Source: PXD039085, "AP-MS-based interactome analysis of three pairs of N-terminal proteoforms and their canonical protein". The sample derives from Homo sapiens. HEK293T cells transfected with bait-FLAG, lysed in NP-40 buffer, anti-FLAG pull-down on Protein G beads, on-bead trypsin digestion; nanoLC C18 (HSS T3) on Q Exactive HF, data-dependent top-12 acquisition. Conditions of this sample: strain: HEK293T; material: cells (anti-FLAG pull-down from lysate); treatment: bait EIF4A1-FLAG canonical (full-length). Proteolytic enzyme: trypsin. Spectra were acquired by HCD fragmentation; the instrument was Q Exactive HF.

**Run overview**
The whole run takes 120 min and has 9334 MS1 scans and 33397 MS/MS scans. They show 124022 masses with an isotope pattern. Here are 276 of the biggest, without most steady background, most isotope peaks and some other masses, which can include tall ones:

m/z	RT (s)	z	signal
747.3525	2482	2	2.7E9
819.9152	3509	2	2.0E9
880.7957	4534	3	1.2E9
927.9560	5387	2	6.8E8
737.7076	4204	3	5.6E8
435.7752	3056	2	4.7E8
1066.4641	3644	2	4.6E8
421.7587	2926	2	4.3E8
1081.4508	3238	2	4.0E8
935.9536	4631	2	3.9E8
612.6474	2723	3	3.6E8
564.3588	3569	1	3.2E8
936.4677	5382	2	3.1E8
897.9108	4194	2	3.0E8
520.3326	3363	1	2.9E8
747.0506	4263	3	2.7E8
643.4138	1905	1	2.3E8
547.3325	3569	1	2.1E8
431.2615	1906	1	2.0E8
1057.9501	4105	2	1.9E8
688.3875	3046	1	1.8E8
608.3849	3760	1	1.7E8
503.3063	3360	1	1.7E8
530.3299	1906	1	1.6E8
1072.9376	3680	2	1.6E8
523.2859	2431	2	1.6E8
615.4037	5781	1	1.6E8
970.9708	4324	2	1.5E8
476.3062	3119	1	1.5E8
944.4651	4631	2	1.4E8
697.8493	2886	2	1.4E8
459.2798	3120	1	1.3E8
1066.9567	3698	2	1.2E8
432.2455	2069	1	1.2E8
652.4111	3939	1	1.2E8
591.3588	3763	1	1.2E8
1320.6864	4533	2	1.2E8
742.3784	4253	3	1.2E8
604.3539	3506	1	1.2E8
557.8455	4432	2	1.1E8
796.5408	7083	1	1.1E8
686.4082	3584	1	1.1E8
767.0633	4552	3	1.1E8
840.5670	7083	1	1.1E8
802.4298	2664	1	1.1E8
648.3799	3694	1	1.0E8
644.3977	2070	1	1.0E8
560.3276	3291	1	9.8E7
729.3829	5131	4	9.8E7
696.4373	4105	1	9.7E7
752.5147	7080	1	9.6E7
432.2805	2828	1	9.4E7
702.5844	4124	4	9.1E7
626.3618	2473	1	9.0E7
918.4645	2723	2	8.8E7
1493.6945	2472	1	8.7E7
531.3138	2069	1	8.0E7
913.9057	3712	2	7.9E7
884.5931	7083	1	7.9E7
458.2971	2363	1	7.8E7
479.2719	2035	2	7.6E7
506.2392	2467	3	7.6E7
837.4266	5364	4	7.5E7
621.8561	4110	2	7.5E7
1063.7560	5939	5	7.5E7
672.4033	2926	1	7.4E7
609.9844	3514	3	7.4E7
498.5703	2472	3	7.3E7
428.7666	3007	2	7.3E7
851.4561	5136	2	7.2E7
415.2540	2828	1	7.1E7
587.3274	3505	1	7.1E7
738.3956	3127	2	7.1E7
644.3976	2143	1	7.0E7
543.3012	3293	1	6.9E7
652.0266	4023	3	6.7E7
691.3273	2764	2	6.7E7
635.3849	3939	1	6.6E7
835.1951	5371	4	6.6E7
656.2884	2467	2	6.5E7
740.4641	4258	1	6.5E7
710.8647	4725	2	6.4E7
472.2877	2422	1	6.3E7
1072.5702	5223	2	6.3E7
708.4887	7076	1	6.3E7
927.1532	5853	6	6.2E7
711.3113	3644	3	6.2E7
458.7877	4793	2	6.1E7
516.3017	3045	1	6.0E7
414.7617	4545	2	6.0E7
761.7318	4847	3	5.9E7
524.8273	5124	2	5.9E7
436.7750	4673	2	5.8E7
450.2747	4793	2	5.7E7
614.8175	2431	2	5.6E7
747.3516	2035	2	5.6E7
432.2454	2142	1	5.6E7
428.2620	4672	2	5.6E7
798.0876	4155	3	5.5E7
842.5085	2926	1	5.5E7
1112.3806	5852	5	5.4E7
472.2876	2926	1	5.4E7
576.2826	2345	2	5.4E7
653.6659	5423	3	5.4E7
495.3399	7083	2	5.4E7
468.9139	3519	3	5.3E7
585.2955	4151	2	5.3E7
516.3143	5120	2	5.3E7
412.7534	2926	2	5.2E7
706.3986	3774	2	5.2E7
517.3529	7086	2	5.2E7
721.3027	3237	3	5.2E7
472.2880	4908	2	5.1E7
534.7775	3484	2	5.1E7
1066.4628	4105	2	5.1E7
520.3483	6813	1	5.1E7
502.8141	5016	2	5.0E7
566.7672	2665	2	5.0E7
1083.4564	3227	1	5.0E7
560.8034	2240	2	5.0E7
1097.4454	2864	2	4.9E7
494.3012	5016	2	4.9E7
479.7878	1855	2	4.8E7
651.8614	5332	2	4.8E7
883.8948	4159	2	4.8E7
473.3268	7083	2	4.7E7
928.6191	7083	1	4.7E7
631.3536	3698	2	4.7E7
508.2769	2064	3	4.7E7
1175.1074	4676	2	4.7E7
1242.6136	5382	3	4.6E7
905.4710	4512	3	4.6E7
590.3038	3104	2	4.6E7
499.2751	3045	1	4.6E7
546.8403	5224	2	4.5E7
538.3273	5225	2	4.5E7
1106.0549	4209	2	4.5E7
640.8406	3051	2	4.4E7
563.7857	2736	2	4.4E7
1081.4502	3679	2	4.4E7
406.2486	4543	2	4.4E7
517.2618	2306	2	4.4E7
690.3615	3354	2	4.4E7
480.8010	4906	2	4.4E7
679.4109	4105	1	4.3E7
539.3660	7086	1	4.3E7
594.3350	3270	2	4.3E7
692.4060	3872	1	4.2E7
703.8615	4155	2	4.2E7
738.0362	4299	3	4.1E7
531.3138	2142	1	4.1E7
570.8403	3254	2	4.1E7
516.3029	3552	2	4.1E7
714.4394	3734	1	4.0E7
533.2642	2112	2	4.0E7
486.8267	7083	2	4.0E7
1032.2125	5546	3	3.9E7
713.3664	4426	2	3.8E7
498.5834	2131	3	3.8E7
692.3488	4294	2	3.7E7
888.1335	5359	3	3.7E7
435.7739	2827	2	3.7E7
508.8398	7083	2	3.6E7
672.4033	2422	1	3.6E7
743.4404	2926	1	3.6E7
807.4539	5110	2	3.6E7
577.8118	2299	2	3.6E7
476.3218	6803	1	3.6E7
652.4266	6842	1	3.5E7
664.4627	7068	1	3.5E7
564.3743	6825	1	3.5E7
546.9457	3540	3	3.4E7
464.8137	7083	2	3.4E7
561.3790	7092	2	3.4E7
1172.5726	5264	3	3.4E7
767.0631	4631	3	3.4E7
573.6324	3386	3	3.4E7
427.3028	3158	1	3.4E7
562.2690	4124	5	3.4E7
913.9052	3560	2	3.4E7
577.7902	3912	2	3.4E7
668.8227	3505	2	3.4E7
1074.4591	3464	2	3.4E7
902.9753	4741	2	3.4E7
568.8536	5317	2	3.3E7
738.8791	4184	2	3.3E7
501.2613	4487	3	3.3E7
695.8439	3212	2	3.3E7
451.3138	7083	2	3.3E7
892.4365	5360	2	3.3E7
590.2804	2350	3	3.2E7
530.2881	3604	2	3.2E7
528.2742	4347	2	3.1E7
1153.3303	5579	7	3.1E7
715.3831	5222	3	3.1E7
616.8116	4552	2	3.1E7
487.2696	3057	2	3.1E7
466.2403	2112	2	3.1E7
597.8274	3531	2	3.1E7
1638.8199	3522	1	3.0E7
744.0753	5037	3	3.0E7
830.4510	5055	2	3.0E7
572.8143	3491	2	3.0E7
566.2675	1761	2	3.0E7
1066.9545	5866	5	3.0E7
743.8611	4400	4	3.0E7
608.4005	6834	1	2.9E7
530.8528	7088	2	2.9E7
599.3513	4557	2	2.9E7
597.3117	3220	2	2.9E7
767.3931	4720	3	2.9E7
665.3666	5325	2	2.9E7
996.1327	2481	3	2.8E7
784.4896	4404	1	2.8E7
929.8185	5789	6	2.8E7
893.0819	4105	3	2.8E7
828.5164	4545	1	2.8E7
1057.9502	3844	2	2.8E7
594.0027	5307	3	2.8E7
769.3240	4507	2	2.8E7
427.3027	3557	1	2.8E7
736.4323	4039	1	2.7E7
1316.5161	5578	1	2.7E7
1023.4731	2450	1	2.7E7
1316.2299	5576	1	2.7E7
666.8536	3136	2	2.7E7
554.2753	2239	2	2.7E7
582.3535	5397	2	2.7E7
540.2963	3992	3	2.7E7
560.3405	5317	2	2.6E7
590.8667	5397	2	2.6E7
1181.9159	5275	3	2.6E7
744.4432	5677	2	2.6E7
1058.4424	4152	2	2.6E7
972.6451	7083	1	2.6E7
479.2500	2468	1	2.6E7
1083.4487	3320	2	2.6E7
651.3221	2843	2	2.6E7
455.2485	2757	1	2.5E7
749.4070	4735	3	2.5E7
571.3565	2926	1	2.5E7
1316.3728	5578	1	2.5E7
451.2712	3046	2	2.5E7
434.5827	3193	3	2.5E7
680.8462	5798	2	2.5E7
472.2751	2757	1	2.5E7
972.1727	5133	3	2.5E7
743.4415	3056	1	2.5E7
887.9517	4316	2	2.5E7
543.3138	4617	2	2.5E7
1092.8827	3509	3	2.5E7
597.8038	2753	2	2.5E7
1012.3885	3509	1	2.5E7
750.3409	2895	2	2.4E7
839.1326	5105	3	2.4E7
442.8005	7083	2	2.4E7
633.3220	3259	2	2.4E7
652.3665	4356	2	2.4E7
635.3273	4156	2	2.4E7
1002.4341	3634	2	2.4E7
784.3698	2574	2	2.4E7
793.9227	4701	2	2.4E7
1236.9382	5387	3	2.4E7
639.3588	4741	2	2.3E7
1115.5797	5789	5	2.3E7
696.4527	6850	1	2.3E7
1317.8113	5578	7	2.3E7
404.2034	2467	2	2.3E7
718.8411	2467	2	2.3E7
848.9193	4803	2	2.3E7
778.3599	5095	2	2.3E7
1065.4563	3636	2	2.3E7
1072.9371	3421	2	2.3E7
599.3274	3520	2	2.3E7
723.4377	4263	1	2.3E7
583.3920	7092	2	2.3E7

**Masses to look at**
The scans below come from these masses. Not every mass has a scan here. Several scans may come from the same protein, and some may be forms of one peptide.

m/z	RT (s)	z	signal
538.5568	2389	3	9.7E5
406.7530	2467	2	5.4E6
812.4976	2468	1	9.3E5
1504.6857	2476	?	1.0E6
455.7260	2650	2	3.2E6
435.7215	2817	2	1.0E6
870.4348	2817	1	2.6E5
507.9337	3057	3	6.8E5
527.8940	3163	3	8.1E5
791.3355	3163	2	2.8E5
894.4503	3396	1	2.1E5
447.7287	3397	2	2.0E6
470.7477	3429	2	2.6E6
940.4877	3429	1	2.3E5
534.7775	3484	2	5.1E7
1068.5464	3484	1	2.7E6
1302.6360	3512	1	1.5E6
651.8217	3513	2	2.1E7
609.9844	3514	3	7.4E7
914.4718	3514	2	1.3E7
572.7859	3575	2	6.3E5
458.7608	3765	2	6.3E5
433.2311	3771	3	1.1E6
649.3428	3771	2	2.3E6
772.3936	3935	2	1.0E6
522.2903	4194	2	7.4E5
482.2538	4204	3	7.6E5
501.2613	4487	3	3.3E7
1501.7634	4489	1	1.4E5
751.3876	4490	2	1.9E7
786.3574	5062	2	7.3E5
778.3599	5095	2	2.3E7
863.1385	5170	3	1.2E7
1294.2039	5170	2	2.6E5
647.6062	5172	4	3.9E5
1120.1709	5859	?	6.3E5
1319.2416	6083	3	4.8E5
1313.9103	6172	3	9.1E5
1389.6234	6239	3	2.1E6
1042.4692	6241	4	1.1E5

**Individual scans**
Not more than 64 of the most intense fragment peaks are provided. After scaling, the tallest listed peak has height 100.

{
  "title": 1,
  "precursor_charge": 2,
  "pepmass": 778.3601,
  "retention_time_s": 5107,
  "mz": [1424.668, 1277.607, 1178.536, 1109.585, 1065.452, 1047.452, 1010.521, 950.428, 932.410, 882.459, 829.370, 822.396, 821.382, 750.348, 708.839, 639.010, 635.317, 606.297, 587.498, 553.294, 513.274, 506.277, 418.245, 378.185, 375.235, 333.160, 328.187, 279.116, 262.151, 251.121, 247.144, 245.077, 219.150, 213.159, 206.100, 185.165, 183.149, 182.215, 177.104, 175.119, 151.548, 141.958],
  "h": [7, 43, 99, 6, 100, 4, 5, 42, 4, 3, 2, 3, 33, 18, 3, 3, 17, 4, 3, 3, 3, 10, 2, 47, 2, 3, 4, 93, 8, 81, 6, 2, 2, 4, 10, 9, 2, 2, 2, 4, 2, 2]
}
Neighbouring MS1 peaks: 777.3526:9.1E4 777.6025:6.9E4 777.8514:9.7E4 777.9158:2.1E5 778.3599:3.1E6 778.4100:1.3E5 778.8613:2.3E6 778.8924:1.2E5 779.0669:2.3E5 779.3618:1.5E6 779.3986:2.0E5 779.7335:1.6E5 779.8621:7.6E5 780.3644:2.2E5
Matched peaks:
175.12	y1
185.17	internal-VL-CO
213.16	internal-VL
219.15	internal-FV-CO
245.08	internal-DE
247.14	internal-FV
251.12	a2
262.15	y2
279.12	b2
328.19	internal-VLD
375.24	y3
378.19	b3
506.28	y4
606.30	b5
635.32	y5
750.35	y6
821.38	y7
932.41	y8-H2O
950.43	y8
1065.45	y9
1178.54	y10
1277.61	y11
1424.67	y12
Potential peptides: {"MFVLDEADEMLSR": "99%"}

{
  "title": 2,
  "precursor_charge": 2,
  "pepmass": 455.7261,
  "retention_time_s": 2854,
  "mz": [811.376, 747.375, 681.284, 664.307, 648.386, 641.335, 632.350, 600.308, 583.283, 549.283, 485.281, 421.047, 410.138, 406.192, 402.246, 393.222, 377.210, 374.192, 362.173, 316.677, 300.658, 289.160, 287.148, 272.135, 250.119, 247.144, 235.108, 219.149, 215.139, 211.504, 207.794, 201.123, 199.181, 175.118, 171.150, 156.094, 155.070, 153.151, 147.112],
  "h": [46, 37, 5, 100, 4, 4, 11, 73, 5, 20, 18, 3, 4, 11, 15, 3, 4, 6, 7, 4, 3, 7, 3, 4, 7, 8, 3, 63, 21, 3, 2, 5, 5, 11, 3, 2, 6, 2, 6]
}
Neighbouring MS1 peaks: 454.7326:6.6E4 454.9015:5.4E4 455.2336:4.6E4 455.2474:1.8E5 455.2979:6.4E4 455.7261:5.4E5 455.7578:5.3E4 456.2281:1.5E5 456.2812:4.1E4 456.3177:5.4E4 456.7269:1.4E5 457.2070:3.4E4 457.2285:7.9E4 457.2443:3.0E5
Matched peaks:
175.12	y1
219.15	a2
247.14	b2
272.14	y2-NH3
289.16	y2
362.17	b3
374.19	y6-CH4SO(2+)
402.25	y3
406.19	y6(2+)
410.14	internal-FDM[Oxidation]
485.28	y4-CH4SO
549.28	y4
600.31	y5-CH4SO
664.31	y5
747.38	y6-CH4SO
811.38	y6
Potential peptides: {"VFDM[Oxidation]LNR": "99%"}

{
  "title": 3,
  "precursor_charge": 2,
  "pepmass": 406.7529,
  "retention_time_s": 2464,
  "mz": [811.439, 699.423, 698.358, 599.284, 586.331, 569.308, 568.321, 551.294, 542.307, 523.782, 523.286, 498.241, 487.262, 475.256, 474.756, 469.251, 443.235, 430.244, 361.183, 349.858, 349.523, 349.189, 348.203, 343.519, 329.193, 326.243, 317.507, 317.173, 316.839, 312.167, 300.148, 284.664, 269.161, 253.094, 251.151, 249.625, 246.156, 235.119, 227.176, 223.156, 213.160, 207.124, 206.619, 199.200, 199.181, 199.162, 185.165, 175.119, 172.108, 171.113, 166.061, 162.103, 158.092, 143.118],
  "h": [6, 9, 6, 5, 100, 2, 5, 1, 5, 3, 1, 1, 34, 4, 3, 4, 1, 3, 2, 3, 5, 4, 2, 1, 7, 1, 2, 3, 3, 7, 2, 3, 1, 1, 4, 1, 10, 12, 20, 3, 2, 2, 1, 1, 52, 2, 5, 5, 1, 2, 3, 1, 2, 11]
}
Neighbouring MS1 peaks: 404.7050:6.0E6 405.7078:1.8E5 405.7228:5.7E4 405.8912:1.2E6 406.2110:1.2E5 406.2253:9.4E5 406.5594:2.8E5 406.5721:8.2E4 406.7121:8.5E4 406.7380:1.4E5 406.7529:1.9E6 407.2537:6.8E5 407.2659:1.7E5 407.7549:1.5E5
Matched peaks:
158.09	y1-NH3
175.12	y1
185.17	internal-IV-CO
199.18	a2
206.62	y4-H2O(2+)
213.16	internal-IV
227.18	b2
284.66	y6-H2O(2+)
312.17	y3-NH3
326.24	b3
329.19	y3
430.24	y4
469.25	y5-H2O
487.26	y5
568.32	y6-H2O
569.31	y6-NH3
586.33	y6
699.42	y7
Potential peptides: {"IIVGTPGR": "90%", "ILVGTPGR": "5%"}
I/L variants: identical fragment masses.

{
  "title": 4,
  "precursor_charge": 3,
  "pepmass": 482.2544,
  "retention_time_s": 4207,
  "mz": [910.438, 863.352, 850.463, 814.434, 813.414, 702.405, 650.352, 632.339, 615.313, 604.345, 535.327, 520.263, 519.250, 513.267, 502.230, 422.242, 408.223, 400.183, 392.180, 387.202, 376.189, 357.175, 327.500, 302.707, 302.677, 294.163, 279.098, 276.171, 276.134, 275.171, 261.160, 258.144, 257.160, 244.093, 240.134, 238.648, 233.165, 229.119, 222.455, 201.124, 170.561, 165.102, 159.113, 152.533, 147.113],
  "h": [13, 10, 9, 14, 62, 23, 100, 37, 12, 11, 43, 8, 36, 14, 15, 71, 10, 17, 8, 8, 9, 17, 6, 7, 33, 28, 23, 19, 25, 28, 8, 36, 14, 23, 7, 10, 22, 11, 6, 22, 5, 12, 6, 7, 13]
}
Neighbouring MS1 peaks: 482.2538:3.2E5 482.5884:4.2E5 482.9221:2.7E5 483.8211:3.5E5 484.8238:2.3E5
Matched peaks:
147.11	y1
201.12	internal-DI-CO
229.12	internal-DI
233.17	internal-IF-CO
244.09	internal-DQ
257.16	y2-H2O
258.14	y2-NH3
261.16	internal-IF
275.17	y2
276.13	internal-FQ
276.17	b2
279.10	internal-YD
357.18	internal-DQI
376.19	internal-DIF
392.18	internal-IYD
422.24	y3
502.23	b4-NH3
519.25	b4
535.33	y4
604.35	a5
615.31	b5-NH3
632.34	b5
650.35	y5
813.41	y6
910.44	b7
Potential peptides: {"FKDQIYDIFQK": "99%"}

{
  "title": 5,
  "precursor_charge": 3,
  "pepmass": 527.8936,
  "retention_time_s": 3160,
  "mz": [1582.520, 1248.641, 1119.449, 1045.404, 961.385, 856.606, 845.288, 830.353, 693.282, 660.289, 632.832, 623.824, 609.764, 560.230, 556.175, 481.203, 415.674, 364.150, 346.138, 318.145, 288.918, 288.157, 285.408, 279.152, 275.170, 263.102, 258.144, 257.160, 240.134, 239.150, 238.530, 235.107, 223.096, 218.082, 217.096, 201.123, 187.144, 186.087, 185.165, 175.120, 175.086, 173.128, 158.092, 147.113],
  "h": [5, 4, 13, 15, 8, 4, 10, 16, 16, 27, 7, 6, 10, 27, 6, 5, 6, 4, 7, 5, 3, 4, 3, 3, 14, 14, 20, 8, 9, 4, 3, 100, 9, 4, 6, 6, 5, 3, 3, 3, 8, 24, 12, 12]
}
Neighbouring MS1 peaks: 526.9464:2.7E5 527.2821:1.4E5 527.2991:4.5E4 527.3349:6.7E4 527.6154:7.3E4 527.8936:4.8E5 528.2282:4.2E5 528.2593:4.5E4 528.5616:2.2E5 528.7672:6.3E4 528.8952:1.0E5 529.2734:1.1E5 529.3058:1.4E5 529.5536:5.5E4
Matched peaks:
147.11	y1
173.13	internal-TV-CO
201.12	internal-TV
235.11	a2
257.16	y2-H2O
258.14	y2-NH3
263.10	b2
275.17	y2
288.16	internal-TVS
346.14	b3-H2O
364.15	b3
415.67	y7(2+)
481.20	y8(2+)
560.23	y10(2+)
609.76	y11(2+)
660.29	y12(2+)
693.28	y6
830.35	y7
961.39	y8
1119.45	y10
Potential peptides: {"DFTVSAMHGDMDQK": "99%"}

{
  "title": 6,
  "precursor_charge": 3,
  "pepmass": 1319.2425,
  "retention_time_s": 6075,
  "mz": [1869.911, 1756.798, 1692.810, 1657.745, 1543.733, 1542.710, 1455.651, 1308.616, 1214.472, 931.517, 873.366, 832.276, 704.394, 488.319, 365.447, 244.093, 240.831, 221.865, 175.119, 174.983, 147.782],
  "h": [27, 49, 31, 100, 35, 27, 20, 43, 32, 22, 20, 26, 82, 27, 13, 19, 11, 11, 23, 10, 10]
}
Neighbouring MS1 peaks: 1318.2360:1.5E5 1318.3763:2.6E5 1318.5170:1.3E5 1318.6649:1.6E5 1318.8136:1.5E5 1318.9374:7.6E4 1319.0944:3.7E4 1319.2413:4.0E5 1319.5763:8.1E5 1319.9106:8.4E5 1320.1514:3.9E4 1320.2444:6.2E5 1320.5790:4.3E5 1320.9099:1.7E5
Matched peaks:
175.12	y1
244.09	internal-NE
488.32	y4
704.39	y6
832.28	b8
931.52	y8
1214.47	b12
1308.62	y11
1455.65	y12
1542.71	y13
1657.75	y14
1692.81	y15-CH4SO
1756.80	y15
1869.91	y16
Potential peptides: {"DNGPDGM[Oxidation]EPEGVIESNWNEIVDSFDDM[Oxidation]NLSESLLR": "90%"}

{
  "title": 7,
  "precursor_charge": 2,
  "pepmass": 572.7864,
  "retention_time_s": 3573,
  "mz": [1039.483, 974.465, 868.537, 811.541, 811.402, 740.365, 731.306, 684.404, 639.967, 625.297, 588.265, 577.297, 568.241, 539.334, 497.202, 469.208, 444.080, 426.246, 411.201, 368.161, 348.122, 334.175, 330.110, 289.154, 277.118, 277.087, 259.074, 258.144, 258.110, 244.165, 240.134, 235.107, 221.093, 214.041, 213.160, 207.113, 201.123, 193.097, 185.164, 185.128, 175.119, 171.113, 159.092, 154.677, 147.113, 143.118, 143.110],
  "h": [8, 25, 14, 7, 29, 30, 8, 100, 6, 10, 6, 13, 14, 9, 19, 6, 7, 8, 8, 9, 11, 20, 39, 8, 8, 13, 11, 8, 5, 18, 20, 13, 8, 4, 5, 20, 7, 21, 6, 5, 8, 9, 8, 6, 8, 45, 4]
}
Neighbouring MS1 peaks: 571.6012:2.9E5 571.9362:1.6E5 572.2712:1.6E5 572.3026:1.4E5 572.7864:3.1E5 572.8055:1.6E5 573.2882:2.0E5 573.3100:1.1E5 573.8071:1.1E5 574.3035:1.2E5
Matched peaks:
143.12	a2
171.11	b2
244.17	y2
289.15	y5(2+)
334.18	b3
368.16	internal-YGF
497.20	internal-YGFE
577.30	y5
625.30	b6
740.37	y6
811.40	y7
974.47	y8
Potential peptides: {"GIYAYGFEKP": "99%"}

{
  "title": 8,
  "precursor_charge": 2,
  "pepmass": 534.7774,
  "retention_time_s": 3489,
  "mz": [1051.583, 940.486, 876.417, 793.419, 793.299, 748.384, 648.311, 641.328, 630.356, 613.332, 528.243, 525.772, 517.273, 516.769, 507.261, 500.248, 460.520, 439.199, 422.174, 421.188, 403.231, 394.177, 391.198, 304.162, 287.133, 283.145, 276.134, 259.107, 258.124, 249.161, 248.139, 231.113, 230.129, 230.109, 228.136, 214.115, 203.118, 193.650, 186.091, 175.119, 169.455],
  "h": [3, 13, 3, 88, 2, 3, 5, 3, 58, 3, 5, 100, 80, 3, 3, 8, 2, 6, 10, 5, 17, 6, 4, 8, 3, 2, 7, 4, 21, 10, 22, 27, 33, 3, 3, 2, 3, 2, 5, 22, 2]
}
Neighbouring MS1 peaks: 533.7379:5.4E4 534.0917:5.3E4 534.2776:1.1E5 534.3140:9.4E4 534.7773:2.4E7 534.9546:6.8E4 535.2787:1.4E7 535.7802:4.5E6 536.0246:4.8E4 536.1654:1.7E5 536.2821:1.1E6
Matched peaks:
175.12	y1
228.14	internal-IN
248.14	a2
258.12	b2-H2O
259.11	b2-NH3
276.13	b2
287.13	y2-NH3
304.16	y2
391.20	internal-YIN
403.23	y3
421.19	b3-H2O
422.17	b3-NH3
439.20	b3
500.25	y4-NH3
517.27	y4
525.77	precursor-H2O(2+)
613.33	y5-NH3
630.36	y5
648.31	b5-H2O
793.42	y6
876.42	b7-H2O
940.49	y7
Potential peptides: {"QFYINVER": "99%"}

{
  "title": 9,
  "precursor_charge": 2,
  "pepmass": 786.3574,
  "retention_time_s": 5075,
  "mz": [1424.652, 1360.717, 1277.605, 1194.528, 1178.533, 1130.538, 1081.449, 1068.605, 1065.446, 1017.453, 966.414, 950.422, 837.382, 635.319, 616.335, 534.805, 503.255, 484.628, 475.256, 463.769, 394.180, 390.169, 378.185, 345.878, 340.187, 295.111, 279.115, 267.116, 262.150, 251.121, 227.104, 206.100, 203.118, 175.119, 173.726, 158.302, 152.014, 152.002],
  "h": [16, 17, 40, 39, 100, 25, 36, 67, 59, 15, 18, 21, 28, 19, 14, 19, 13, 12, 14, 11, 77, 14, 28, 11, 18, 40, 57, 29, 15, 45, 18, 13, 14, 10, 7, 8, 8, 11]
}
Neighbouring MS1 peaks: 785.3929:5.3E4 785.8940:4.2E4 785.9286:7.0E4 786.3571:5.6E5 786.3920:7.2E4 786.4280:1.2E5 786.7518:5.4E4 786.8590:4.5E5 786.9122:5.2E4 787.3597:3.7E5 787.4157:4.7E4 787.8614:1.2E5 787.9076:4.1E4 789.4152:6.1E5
Relative to scan 1, the neutral mass is about 15.99 Da heavier. Recurring here: scan 1's y1, y2, y5, y8, y9, y10, y11 and y12. Moved by the same mass: scan 1's b2 to 295.11, b3 to 394.18.
Matched peaks:
175.12	y1
262.15	y2
267.12	a2
295.11	b2
394.18	b3
475.26	internal-FVLD
635.32	y5
950.42	y8
1065.45	y9
1178.53	y10
1277.61	y11
1424.65	y12
Potential peptides: {"M[Oxidation]FVLDEADEMLSR": "98%"}

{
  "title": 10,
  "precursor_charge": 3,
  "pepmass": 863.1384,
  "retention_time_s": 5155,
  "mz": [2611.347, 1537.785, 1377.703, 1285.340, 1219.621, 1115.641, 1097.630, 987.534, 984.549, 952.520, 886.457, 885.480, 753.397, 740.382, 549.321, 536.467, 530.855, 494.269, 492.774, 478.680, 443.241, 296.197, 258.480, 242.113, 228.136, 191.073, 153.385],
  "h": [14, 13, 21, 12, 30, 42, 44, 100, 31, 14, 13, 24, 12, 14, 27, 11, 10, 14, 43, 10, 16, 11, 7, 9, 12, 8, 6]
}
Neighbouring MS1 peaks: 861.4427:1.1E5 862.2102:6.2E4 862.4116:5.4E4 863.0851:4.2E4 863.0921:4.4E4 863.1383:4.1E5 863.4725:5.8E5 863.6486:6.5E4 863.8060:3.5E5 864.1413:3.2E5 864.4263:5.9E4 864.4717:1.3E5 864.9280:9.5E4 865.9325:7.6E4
Matched peaks:
228.14	internal-LN
443.24	b8(2+)
492.77	b9(2+)
494.27	y9(2+)
549.32	b10(2+)
885.48	b8
984.55	b9
987.53	y9
1097.63	b10
1219.62	y11
1377.70	y13
Potential peptides: {"KLNSNTQVVLLSATMPSDVLEVTK": "90%"}

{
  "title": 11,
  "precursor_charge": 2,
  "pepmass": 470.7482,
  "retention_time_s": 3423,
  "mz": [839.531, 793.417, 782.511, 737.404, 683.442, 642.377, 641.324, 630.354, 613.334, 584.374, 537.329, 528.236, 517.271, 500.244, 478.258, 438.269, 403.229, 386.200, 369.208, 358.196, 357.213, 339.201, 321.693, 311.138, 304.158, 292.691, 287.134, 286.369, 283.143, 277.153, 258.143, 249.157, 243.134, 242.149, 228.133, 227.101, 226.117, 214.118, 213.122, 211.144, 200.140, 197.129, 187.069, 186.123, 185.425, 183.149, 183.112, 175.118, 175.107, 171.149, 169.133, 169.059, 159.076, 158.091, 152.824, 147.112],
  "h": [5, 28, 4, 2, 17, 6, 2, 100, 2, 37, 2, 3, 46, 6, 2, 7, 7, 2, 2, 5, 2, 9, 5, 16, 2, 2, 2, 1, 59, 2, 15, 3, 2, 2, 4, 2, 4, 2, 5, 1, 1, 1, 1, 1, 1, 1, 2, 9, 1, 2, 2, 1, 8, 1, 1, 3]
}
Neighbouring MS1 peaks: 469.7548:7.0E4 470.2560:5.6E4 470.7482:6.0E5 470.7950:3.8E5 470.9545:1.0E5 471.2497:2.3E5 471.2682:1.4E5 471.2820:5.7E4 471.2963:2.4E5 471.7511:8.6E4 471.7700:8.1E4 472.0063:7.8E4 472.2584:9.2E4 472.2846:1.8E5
Compared with scan 8, this peptide measures about 128.06 Da lighter. Shared peaks include that scan's y1, y2, y3, y4, y5 and y6. Moved by the same mass: that scan's b3 to 311.14 (b2 here).
Matched peaks:
158.09	y1-NH3
175.12	y1
186.12	internal-NV-CO
200.14	internal-IN-CO
214.12	internal-NV
228.13	internal-IN
249.16	internal-YI-CO
277.15	internal-YI
283.14	a2
287.13	y2-NH3
304.16	y2
311.14	b2
386.20	y3-NH3
403.23	y3
500.24	y4-NH3
517.27	y4
630.35	y5
793.42	y6
Potential peptides: {"FYINVER": "99%"}

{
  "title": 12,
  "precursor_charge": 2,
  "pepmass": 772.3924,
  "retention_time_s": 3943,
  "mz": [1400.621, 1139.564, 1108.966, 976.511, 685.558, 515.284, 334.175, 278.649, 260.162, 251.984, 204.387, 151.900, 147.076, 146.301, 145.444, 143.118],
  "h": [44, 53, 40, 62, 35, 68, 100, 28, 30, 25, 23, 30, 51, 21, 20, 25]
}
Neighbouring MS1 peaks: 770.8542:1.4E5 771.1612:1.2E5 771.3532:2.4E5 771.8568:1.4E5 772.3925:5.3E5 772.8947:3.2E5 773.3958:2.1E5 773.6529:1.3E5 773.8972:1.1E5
Relative to scan 7, the neutral mass is about 399.21 Da heavier. Recurring here: scan 7's b3. Shifted by that mass: scan 7's y5 to 976.51 (y9 here), y6 to 1139.56 (y10 here).
Matched peaks:
143.12	a2
147.08	y1
260.16	y2
334.18	b3
515.28	y5
976.51	y9
1139.56	y10
Potential peptides: {"GIYAYGFEKPSAIQ": "90%"}

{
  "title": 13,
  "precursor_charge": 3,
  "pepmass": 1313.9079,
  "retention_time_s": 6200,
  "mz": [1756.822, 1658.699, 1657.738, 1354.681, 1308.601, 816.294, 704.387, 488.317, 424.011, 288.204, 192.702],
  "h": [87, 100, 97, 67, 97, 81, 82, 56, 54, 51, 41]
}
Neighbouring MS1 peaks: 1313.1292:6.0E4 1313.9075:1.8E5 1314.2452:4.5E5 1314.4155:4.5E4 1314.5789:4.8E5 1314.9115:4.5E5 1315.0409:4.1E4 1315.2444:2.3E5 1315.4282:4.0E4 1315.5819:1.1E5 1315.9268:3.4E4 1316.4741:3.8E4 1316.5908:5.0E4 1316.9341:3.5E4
Relative to scan 6, this peptide measures about 16.00 Da lighter. The peaks in common include scan 6's y4, y6, y11, y14 and y15.
Matched peaks:
288.20	y2
488.32	y4
704.39	y6
816.29	b8
1308.60	y11
1657.74	y14
1756.82	y15
Potential peptides: {"DNGPDGMEPEGVIESNWNEIVDSFDDM[Oxidation]NLSESLLR": "60%"}

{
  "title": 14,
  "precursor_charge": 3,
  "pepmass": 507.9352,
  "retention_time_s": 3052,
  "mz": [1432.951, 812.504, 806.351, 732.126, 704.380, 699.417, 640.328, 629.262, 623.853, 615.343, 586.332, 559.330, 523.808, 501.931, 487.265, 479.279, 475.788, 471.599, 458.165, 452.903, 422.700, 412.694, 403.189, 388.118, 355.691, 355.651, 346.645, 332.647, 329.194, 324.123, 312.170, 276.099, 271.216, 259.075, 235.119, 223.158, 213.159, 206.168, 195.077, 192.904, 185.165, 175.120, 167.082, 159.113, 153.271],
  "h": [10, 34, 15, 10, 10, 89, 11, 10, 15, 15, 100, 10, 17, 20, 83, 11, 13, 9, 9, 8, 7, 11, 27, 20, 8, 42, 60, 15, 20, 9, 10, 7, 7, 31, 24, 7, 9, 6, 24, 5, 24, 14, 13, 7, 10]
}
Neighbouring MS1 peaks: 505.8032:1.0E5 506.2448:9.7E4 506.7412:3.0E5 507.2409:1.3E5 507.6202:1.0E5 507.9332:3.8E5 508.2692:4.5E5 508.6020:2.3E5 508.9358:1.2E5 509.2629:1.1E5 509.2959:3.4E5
Compared with scan 3, the neutral mass is about 709.29 Da heavier. The peaks in common include that scan's y1, y3, y5, y6 and y7.
Matched peaks:
175.12	y1
185.17	internal-IV-CO
213.16	internal-IV
235.12	internal-PH
259.08	b2-NH3
276.10	b2
312.17	y3-NH3
329.19	y3
346.65	b6-H2O(2+)
355.65	b6(2+)
388.12	b3-NH3
403.19	b7-H2O(2+)
487.27	y5
501.93	precursor-H2O(3+)
523.81	y10(2+)
559.33	y11(2+)
586.33	y6
615.34	y12-NH3(2+)
623.85	y12(2+)
699.42	y7
806.35	b7-NH3
812.50	y8
Potential peptides: {"QM[Oxidation]EAPHIIVGTPGR": "99%"}

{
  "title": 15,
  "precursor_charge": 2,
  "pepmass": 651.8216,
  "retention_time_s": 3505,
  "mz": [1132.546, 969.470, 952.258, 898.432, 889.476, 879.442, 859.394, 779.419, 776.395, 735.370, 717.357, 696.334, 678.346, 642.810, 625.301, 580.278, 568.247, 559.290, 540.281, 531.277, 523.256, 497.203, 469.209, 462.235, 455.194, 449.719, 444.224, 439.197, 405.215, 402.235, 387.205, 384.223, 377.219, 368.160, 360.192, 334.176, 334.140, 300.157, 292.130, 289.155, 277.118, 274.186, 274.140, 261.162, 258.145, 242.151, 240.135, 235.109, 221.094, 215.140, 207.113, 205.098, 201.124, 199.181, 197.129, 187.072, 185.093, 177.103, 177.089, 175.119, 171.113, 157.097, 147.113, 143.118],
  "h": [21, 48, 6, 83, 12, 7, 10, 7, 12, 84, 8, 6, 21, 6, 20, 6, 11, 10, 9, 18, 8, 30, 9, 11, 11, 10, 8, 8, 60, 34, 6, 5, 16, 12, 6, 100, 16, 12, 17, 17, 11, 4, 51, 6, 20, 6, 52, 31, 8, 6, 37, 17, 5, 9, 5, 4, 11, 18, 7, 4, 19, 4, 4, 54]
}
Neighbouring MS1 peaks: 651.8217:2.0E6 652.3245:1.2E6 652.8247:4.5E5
Relative to scan 7, this peptide measures about 158.07 Da heavier. The peaks in common include that scan's b2, b3 and b6. Shifted by that mass: scan 7's y2 to 402.24 (y4 here), y5 to 735.37 (y7 here), y6 to 898.43 (y8 here), y7 to 969.47 (y9 here).
Matched peaks:
143.12	a2
157.10	internal-PS-CO
171.11	b2
177.09	y2
177.10	internal-GF-CO
185.09	internal-PS
205.10	internal-GF
207.11	internal-YA-CO
221.09	internal-YG
235.11	internal-YA
240.14	internal-EK-H2O
258.15	internal-EK
274.14	y3
277.12	internal-FE
292.13	internal-AYG
334.14	internal-GFE
334.18	b3
368.16	internal-YGF
377.22	a4
384.22	y4-H2O
387.21	b4-H2O
402.24	y4
405.22	b4
439.20	internal-AYGF
449.72	y8(2+)
455.19	internal-YAYG
462.24	internal-GFEK
497.20	internal-YGFE
531.28	y5
625.30	b6
678.35	y6
717.36	y7-H2O
735.37	y7
898.43	y8
969.47	y9
Potential peptides: {"GIYAYGFEKPSA": "99%"}

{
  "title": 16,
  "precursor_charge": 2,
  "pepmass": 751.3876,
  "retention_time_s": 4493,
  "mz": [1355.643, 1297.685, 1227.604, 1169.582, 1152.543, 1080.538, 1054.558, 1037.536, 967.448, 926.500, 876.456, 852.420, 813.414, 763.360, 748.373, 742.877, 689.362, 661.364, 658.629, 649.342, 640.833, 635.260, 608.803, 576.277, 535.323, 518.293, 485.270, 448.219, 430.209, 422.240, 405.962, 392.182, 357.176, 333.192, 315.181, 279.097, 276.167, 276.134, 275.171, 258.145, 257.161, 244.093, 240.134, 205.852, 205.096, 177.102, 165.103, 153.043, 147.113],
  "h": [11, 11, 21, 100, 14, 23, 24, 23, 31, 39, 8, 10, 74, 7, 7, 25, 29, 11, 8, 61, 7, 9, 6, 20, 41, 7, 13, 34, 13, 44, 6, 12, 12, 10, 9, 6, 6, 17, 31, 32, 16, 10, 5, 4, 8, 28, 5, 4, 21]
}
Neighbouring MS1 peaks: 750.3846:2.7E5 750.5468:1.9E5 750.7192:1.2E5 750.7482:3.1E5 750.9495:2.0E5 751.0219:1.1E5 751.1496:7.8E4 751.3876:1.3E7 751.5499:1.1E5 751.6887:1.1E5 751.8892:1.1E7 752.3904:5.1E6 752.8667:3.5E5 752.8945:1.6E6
Relative to scan 4, this peptide measures about 57.02 Da heavier. The peaks in common include that scan's y1, y2, y3, y4 and y6. Moved by the same mass: scan 4's b2 to 333.19 (b3 here), b4 to 576.28 (b5 here), b5 to 689.36 (b6 here), b7 to 967.45 (b8 here).
Matched peaks:
147.11	y1
177.10	a2
205.10	b2
244.09	internal-DQ
257.16	y2-H2O
258.15	y2-NH3
275.17	y2
276.13	internal-FQ
279.10	internal-YD
315.18	b3-H2O
333.19	b3
357.18	internal-DQI
392.18	internal-IYD
422.24	y3
430.21	b4-H2O
448.22	b4
485.27	internal-KDQI
518.29	y4-NH3
535.32	y4
576.28	b5
640.83	y10-NH3(2+)
649.34	y10(2+)
661.36	a6
689.36	b6
742.88	precursor-NH3(2+)
813.41	y6
852.42	b7
926.50	y7
967.45	b8
1037.54	y8-NH3
1054.56	y8
1080.54	b9
1169.58	y9
1227.60	b10
1297.69	y10
Potential peptides: {"GFKDQIYDIFQK": "99%"}

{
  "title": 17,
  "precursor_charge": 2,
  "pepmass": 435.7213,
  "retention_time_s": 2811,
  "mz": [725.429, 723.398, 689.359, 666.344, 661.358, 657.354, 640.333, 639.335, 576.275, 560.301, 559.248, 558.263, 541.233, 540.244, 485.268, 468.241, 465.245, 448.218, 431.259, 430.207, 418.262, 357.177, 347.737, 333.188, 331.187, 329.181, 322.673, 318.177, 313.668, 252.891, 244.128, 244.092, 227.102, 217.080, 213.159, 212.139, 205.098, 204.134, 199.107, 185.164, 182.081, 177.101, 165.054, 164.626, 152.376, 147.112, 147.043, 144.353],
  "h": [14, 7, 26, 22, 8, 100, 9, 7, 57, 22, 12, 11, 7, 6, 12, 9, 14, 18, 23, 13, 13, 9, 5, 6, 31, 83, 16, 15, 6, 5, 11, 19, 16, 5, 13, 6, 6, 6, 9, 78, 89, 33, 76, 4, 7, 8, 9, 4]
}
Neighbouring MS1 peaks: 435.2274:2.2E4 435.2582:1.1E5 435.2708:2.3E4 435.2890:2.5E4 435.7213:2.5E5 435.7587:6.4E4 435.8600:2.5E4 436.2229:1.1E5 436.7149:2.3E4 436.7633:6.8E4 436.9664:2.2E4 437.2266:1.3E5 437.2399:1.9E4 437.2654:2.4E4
Compared with scan 16, the neutral mass is about 631.33 Da lighter. Recurring here: scan 16's b2, b3, b4, b5 and b6. Shifted by that mass: that scan's y6 to 182.08 (y1 here), y10 to 666.34 (y5 here).
Matched peaks:
177.10	a2
182.08	y1
205.10	b2
333.19	b3
357.18	internal-DQI
430.21	b4-H2O
448.22	b4
485.27	internal-KDQI
558.26	b5-H2O
559.25	b5-NH3
576.28	b5
666.34	y5
689.36	b6
Potential peptides: {"GFKDQIY": "95%"}

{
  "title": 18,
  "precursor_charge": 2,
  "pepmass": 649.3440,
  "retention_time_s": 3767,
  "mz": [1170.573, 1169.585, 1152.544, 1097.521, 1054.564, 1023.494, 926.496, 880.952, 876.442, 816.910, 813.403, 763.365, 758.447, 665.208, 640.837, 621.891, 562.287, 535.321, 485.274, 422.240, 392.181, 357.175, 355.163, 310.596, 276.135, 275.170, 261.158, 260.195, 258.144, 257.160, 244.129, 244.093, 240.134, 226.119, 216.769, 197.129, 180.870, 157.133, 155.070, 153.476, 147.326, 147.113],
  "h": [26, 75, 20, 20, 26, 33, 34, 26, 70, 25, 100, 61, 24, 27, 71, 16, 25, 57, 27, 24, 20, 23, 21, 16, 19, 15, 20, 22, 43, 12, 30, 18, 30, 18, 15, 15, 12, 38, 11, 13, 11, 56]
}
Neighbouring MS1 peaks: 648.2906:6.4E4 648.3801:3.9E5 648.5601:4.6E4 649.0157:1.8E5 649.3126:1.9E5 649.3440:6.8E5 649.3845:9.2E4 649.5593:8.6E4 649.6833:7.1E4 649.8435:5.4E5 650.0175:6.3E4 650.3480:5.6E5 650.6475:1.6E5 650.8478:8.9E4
Relative to scan 4, this peptide measures about 147.07 Da lighter. The peaks in common include that scan's y1, y2, y3, y4 and y6. Shifted by that mass: scan 4's b5 to 485.27 (b4 here), b7 to 763.37 (b6 here).
Matched peaks:
147.11	y1
226.12	b2-H2O
244.09	internal-DQ
244.13	b2
257.16	y2-H2O
258.14	y2-NH3
261.16	internal-IF
275.17	y2
276.14	internal-FQ
355.16	b3-NH3
357.18	internal-DQI
392.18	internal-IYD
422.24	y3
485.27	b4
535.32	y4
640.84	precursor-NH3(2+)
763.37	b6
813.40	y6
876.44	b7
926.50	y7
1023.49	b8
1054.56	y8
1152.54	y9-NH3
1169.59	y9
Potential peptides: {"KDQIYDIFQK": "99%"}

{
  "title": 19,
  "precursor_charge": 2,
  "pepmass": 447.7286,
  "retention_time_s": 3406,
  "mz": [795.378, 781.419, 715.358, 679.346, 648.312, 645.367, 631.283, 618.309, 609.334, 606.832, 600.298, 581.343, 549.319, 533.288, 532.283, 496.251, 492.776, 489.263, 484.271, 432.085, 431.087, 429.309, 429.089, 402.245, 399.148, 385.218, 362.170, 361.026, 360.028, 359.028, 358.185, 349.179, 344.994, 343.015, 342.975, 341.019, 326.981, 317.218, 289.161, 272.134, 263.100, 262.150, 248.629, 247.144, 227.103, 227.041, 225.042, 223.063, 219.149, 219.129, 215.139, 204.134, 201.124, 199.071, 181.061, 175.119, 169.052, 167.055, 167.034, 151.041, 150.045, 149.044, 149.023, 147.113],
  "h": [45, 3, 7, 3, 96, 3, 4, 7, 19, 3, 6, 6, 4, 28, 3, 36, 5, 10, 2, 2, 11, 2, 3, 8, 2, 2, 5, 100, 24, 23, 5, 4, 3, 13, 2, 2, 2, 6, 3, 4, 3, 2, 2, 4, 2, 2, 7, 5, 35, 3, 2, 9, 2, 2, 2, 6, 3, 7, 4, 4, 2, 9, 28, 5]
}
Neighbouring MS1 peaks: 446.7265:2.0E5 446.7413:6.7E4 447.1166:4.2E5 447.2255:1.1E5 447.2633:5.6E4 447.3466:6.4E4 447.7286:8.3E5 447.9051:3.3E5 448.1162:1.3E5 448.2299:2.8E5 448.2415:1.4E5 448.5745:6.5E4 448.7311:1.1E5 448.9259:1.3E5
Against scan 2, this peptide measures about 16.00 Da lighter. The peaks in common include scan 2's b2, b3, y1, y2 and y3. Shifted by that mass: that scan's y4 to 533.29, y5 to 648.31, y6 to 795.38.
Matched peaks:
175.12	y1
219.15	a2
247.14	b2
272.13	y2-NH3
289.16	y2
362.17	b3
385.22	y3-NH3
402.25	y3
533.29	y4
631.28	y5-NH3
648.31	y5
795.38	y6
Potential peptides: {"VFDMLNR": "99%"}
Looks chimeric with: EDLRLPEGDLGK, charge 3, m/z 447.91; its peaks: y1 147.11, y2 204.13, y3 317.22, y5 489.26, y6 618.31, y7 715.36

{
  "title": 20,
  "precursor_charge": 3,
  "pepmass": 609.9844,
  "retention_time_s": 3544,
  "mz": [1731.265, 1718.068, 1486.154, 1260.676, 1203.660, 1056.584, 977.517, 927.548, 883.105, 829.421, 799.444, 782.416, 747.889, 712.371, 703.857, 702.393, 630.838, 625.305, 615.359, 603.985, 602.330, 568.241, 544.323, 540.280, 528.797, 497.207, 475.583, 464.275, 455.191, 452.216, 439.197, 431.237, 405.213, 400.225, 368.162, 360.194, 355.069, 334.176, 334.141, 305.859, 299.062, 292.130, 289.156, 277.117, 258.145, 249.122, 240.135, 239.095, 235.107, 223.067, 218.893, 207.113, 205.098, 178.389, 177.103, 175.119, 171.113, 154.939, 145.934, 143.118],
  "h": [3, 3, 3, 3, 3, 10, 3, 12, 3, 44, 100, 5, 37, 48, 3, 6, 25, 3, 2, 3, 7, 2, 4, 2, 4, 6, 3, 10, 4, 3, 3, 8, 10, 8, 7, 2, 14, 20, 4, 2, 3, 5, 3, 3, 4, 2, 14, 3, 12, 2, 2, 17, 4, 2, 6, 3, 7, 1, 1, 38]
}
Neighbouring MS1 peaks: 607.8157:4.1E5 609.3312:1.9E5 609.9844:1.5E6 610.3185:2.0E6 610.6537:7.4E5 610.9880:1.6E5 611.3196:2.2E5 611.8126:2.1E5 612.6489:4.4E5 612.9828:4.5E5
Compared with scan 12, the neutral mass is about 284.16 Da heavier. The peaks in common include scan 12's b3. Moved by the same mass: that scan's y1 to 431.24 (y3 here), y2 to 544.32 (y4 here), y5 to 799.44 (y7 here), y9 to 1260.68 (y11 here).
Matched peaks:
143.12	a2
171.11	b2
175.12	y1
177.10	internal-GF-CO
205.10	internal-GF
207.11	internal-YA-CO
235.11	internal-YA
240.14	internal-EK-H2O
258.15	internal-EK
277.12	internal-FE
292.13	internal-AYG
334.14	internal-GFE
334.18	b3
368.16	internal-YGF
400.23	y7(2+)
405.21	b4
431.24	y3
439.20	internal-AYGF
455.19	internal-YAYG
464.28	y8(2+)
497.21	internal-YGFE
528.80	y9(2+)
544.32	y4
602.33	y10(2+)
603.99	precursor-H2O(3+)
615.36	y5
625.31	b6
630.84	y11(2+)
702.39	y6
703.86	y12-NH3(2+)
712.37	y12(2+)
747.89	y13(2+)
782.42	y7-NH3
799.44	y7
829.42	y14(2+)
927.55	y8
1056.58	y9
1203.66	y10
1260.68	y11
Potential peptides: {"GIYAYGFEKPSAIQQR": "99%"}

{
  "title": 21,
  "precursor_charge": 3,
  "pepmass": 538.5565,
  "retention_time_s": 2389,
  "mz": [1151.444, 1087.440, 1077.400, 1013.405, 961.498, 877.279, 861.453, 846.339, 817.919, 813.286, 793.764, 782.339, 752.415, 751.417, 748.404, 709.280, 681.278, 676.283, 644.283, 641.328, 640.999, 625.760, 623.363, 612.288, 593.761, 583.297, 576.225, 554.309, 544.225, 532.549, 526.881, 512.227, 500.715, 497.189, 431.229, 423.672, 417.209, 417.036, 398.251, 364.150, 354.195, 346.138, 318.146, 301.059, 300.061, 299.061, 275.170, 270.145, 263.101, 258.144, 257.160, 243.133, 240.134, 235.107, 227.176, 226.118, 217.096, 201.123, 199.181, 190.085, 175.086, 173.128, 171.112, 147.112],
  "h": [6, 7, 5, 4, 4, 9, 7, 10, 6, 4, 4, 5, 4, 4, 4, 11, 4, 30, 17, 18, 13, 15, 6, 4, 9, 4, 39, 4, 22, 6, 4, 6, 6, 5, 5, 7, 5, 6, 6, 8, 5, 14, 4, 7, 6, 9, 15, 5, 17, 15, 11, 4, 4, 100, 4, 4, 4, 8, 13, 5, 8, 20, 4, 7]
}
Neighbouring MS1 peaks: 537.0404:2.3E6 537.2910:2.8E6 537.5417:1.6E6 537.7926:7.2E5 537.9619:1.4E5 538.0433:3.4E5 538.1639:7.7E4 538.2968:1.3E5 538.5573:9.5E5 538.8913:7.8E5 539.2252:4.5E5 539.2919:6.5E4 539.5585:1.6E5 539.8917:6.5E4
Against scan 5, the neutral mass is about 31.99 Da heavier. Shared peaks include that scan's b2, b3, y1 and y2. Shifted by that mass, divided by the ion's charge: scan 5's y8(2+) to 497.19, y10 to 1151.44, y10(2+) to 576.23, y11(2+) to 625.76, y12(2+) to 676.28.
Matched peaks:
147.11	y1
173.13	internal-TV-CO
201.12	internal-TV
235.11	a2
257.16	y2-H2O
258.14	y2-NH3
263.10	b2
275.17	y2
346.14	b3-H2O
364.15	b3
423.67	y7(2+)
497.19	y8(2+)
532.55	precursor-H2O(3+)
544.23	y10-CH4SO(2+)
576.23	y10(2+)
593.76	y11-CH4SO(2+)
625.76	y11(2+)
644.28	y12-CH4SO(2+)
676.28	y12(2+)
709.28	y6
782.34	y7-CH4SO
846.34	y7
1087.44	y10-CH4SO
1151.44	y10
Potential peptides: {"DFTVSAM[Oxidation]HGDM[Oxidation]DQK": "99%"}

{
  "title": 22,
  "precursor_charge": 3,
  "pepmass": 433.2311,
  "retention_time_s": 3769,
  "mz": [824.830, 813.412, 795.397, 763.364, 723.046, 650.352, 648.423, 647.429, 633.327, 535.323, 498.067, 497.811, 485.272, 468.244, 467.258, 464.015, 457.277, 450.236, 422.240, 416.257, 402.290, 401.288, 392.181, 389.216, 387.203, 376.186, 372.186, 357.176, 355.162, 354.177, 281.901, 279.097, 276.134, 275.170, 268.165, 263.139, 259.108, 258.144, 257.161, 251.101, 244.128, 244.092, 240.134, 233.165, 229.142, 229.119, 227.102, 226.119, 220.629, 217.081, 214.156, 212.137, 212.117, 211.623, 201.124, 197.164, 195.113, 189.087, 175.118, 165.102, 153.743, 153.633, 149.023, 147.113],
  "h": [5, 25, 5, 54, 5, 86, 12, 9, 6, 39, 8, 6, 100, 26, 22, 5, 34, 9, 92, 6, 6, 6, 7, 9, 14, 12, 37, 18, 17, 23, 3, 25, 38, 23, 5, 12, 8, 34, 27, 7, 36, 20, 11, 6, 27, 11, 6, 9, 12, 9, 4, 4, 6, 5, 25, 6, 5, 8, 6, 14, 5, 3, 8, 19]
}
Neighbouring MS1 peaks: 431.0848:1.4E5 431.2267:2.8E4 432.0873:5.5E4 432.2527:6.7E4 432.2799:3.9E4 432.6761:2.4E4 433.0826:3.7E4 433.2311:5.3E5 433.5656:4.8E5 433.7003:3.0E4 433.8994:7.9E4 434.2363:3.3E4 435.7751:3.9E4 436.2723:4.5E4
Same neutral mass as scan 18, in a different charge state and at about the same time. Shared peaks include scan 18's b2, b4, b6, y1, y2, y3, y4 and y6.
Matched peaks:
147.11	y1
201.12	internal-DI-CO
211.62	y3(2+)
226.12	b2-H2O
227.10	b2-NH3
229.12	internal-DI
244.09	internal-DQ
244.13	b2
251.10	internal-YD-CO
257.16	y2-H2O
258.14	y2-NH3
268.17	y4(2+)
275.17	y2
276.13	internal-FQ
279.10	internal-YD
354.18	b3-H2O
355.16	b3-NH3
357.18	internal-DQI
372.19	b3
376.19	internal-DIF
389.22	internal-IFQ
392.18	internal-IYD
422.24	y3
457.28	a4
467.26	b4-H2O
468.24	b4-NH3
485.27	b4
535.32	y4
633.33	y5-NH3
650.35	y5
763.36	b6
795.40	y6-H2O
813.41	y6
Potential peptides: {"KDQIYDIFQK": "99%"}

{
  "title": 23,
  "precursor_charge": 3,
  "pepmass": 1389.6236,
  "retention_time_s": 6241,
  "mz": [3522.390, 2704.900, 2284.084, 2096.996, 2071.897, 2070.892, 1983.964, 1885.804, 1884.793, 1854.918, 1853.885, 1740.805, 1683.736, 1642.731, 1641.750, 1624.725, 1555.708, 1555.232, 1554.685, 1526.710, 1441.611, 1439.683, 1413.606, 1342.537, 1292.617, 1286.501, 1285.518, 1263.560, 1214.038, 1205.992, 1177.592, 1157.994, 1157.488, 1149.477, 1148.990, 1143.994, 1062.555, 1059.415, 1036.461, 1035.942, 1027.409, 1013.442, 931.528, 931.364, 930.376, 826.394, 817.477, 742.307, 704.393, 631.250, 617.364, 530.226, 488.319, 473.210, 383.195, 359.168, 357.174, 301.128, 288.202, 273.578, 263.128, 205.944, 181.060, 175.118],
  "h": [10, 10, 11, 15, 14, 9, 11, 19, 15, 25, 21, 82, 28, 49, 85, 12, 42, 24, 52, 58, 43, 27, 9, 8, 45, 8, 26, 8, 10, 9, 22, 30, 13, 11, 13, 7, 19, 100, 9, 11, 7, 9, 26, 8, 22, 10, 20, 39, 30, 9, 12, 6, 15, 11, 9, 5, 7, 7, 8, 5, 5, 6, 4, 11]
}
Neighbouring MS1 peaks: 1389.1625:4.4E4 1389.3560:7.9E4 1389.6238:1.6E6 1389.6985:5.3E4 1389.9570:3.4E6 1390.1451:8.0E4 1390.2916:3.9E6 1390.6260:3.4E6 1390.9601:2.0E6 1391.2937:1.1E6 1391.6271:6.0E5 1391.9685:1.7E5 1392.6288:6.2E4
Compared with scan 6, this peptide measures about 211.14 Da heavier. Shared peaks include scan 6's y1, y4, y6 and y8.
Matched peaks:
175.12	y1
288.20	y2
301.13	internal-NW
357.17	internal-NEI
359.17	b3
383.20	internal-PEGV
473.21	b4
488.32	y4
530.23	b5
617.36	y5
704.39	y6
742.31	b7
817.48	y7
930.38	b9
931.53	y8
1035.94	b19(2+)
1059.42	b10
1062.56	y9
1148.99	b21-NH3(2+)
1157.49	b21(2+)
1157.99	b21(2+) isotope
1177.59	y10
1214.04	b22(2+)
1263.56	b23(2+)
1285.52	b12
1292.62	y11
1342.54	b13
1413.61	a14
1439.68	y12
1441.61	b14
1526.71	y13
1554.69	b15
1624.73	y14-NH3
1641.75	y14
1683.74	b16
1740.81	y15
1853.89	y16
1884.79	b18
1885.80	b18 isotope
2070.89	b19
2071.90	b19 isotope
2097.00	y18
Potential peptides: {"SRDNGPDGMEPEGVIESNWNEIVDSFDDMNLSESLLR": "99%"}

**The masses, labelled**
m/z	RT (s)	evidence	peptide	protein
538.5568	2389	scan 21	DFTVSAM[Oxidation]HGDM[Oxidation]DQK	EIF4A1
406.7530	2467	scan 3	IIVGTPGR	EIF4A1 (or a close relative)
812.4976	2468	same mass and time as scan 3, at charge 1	IIVGTPGR	EIF4A1 (or a close relative)
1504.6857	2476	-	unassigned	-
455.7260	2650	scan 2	VFDM[Oxidation]LNR	EIF4A1 (or a close relative)
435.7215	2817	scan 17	GFKDQIY	EIF4A1 (or a close relative)
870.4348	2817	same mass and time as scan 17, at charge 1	GFKDQIY	EIF4A1 (or a close relative)
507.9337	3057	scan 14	QM[Oxidation]EAPHIIVGTPGR	EIF4A1
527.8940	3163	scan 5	DFTVSAMHGDMDQK	EIF4A1
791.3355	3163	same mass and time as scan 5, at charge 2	DFTVSAMHGDMDQK	EIF4A1
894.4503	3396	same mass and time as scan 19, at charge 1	VFDMLNR	EIF4A1 (or a close relative)
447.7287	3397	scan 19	VFDMLNR	EIF4A1 (or a close relative)
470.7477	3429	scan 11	FYINVER	EIF4A1 (or a close relative)
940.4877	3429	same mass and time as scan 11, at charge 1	FYINVER	EIF4A1 (or a close relative)
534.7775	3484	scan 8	QFYINVER	EIF4A1 (or a close relative)
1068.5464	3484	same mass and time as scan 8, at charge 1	QFYINVER	EIF4A1 (or a close relative)
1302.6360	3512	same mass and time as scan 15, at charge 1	GIYAYGFEKPSA	EIF4A1 (or a close relative)
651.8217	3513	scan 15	GIYAYGFEKPSA	EIF4A1 (or a close relative)
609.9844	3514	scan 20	GIYAYGFEKPSAIQQR	EIF4A1 (or a close relative)
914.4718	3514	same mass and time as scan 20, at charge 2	GIYAYGFEKPSAIQQR	EIF4A1 (or a close relative)
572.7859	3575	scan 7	GIYAYGFEKP	EIF4A1 (or a close relative)
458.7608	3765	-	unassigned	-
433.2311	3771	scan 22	KDQIYDIFQK	EIF4A1
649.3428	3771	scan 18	KDQIYDIFQK	EIF4A1
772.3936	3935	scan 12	GIYAYGFEKPSAIQ	EIF4A1 (or a close relative)
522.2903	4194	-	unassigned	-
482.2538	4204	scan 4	FKDQIYDIFQK	EIF4A1
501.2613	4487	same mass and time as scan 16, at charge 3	GFKDQIYDIFQK	EIF4A1
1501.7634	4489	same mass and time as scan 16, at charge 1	GFKDQIYDIFQK	EIF4A1
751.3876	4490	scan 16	GFKDQIYDIFQK	EIF4A1
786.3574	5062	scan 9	M[Oxidation]FVLDEADEMLSR	EIF4A1 (or a close relative)
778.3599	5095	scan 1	MFVLDEADEMLSR	EIF4A1 (or a close relative)
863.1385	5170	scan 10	KLNSNTQVVLLSATMPSDVLEVTK	EIF4A1
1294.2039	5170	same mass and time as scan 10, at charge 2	KLNSNTQVVLLSATMPSDVLEVTK	EIF4A1
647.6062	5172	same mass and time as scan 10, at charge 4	KLNSNTQVVLLSATMPSDVLEVTK	EIF4A1
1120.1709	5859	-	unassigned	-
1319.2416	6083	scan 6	DNGPDGM[Oxidation]EPEGVIESNWNEIVDSFDDM[Oxidation]NLSESLLR	EIF4A1
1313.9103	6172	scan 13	DNGPDGMEPEGVIESNWNEIVDSFDDM[Oxidation]NLSESLLR (uncertain)	EIF4A1, if the peptide is right
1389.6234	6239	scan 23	SRDNGPDGMEPEGVIESNWNEIVDSFDDMNLSESLLR	EIF4A1
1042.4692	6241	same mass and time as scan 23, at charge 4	SRDNGPDGMEPEGVIESNWNEIVDSFDDMNLSESLLR	EIF4A1

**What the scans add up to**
- Scans 1, 2, 3, 4, 5, 6, 7, 8, 9, 10, 11, 12, 14, 15, 16, 17, 18, 19, 20, 21, 22 and 23: 18 peptides of Eukaryotic initiation factor 4A-I (EIF4A1, P60842). These scans cover residues 9-61, 148-168, 178-225, 248-255 and 296-309 of its 406 residues. 10 of the peptides could also come from a close relative. Scan 13 may belong here too.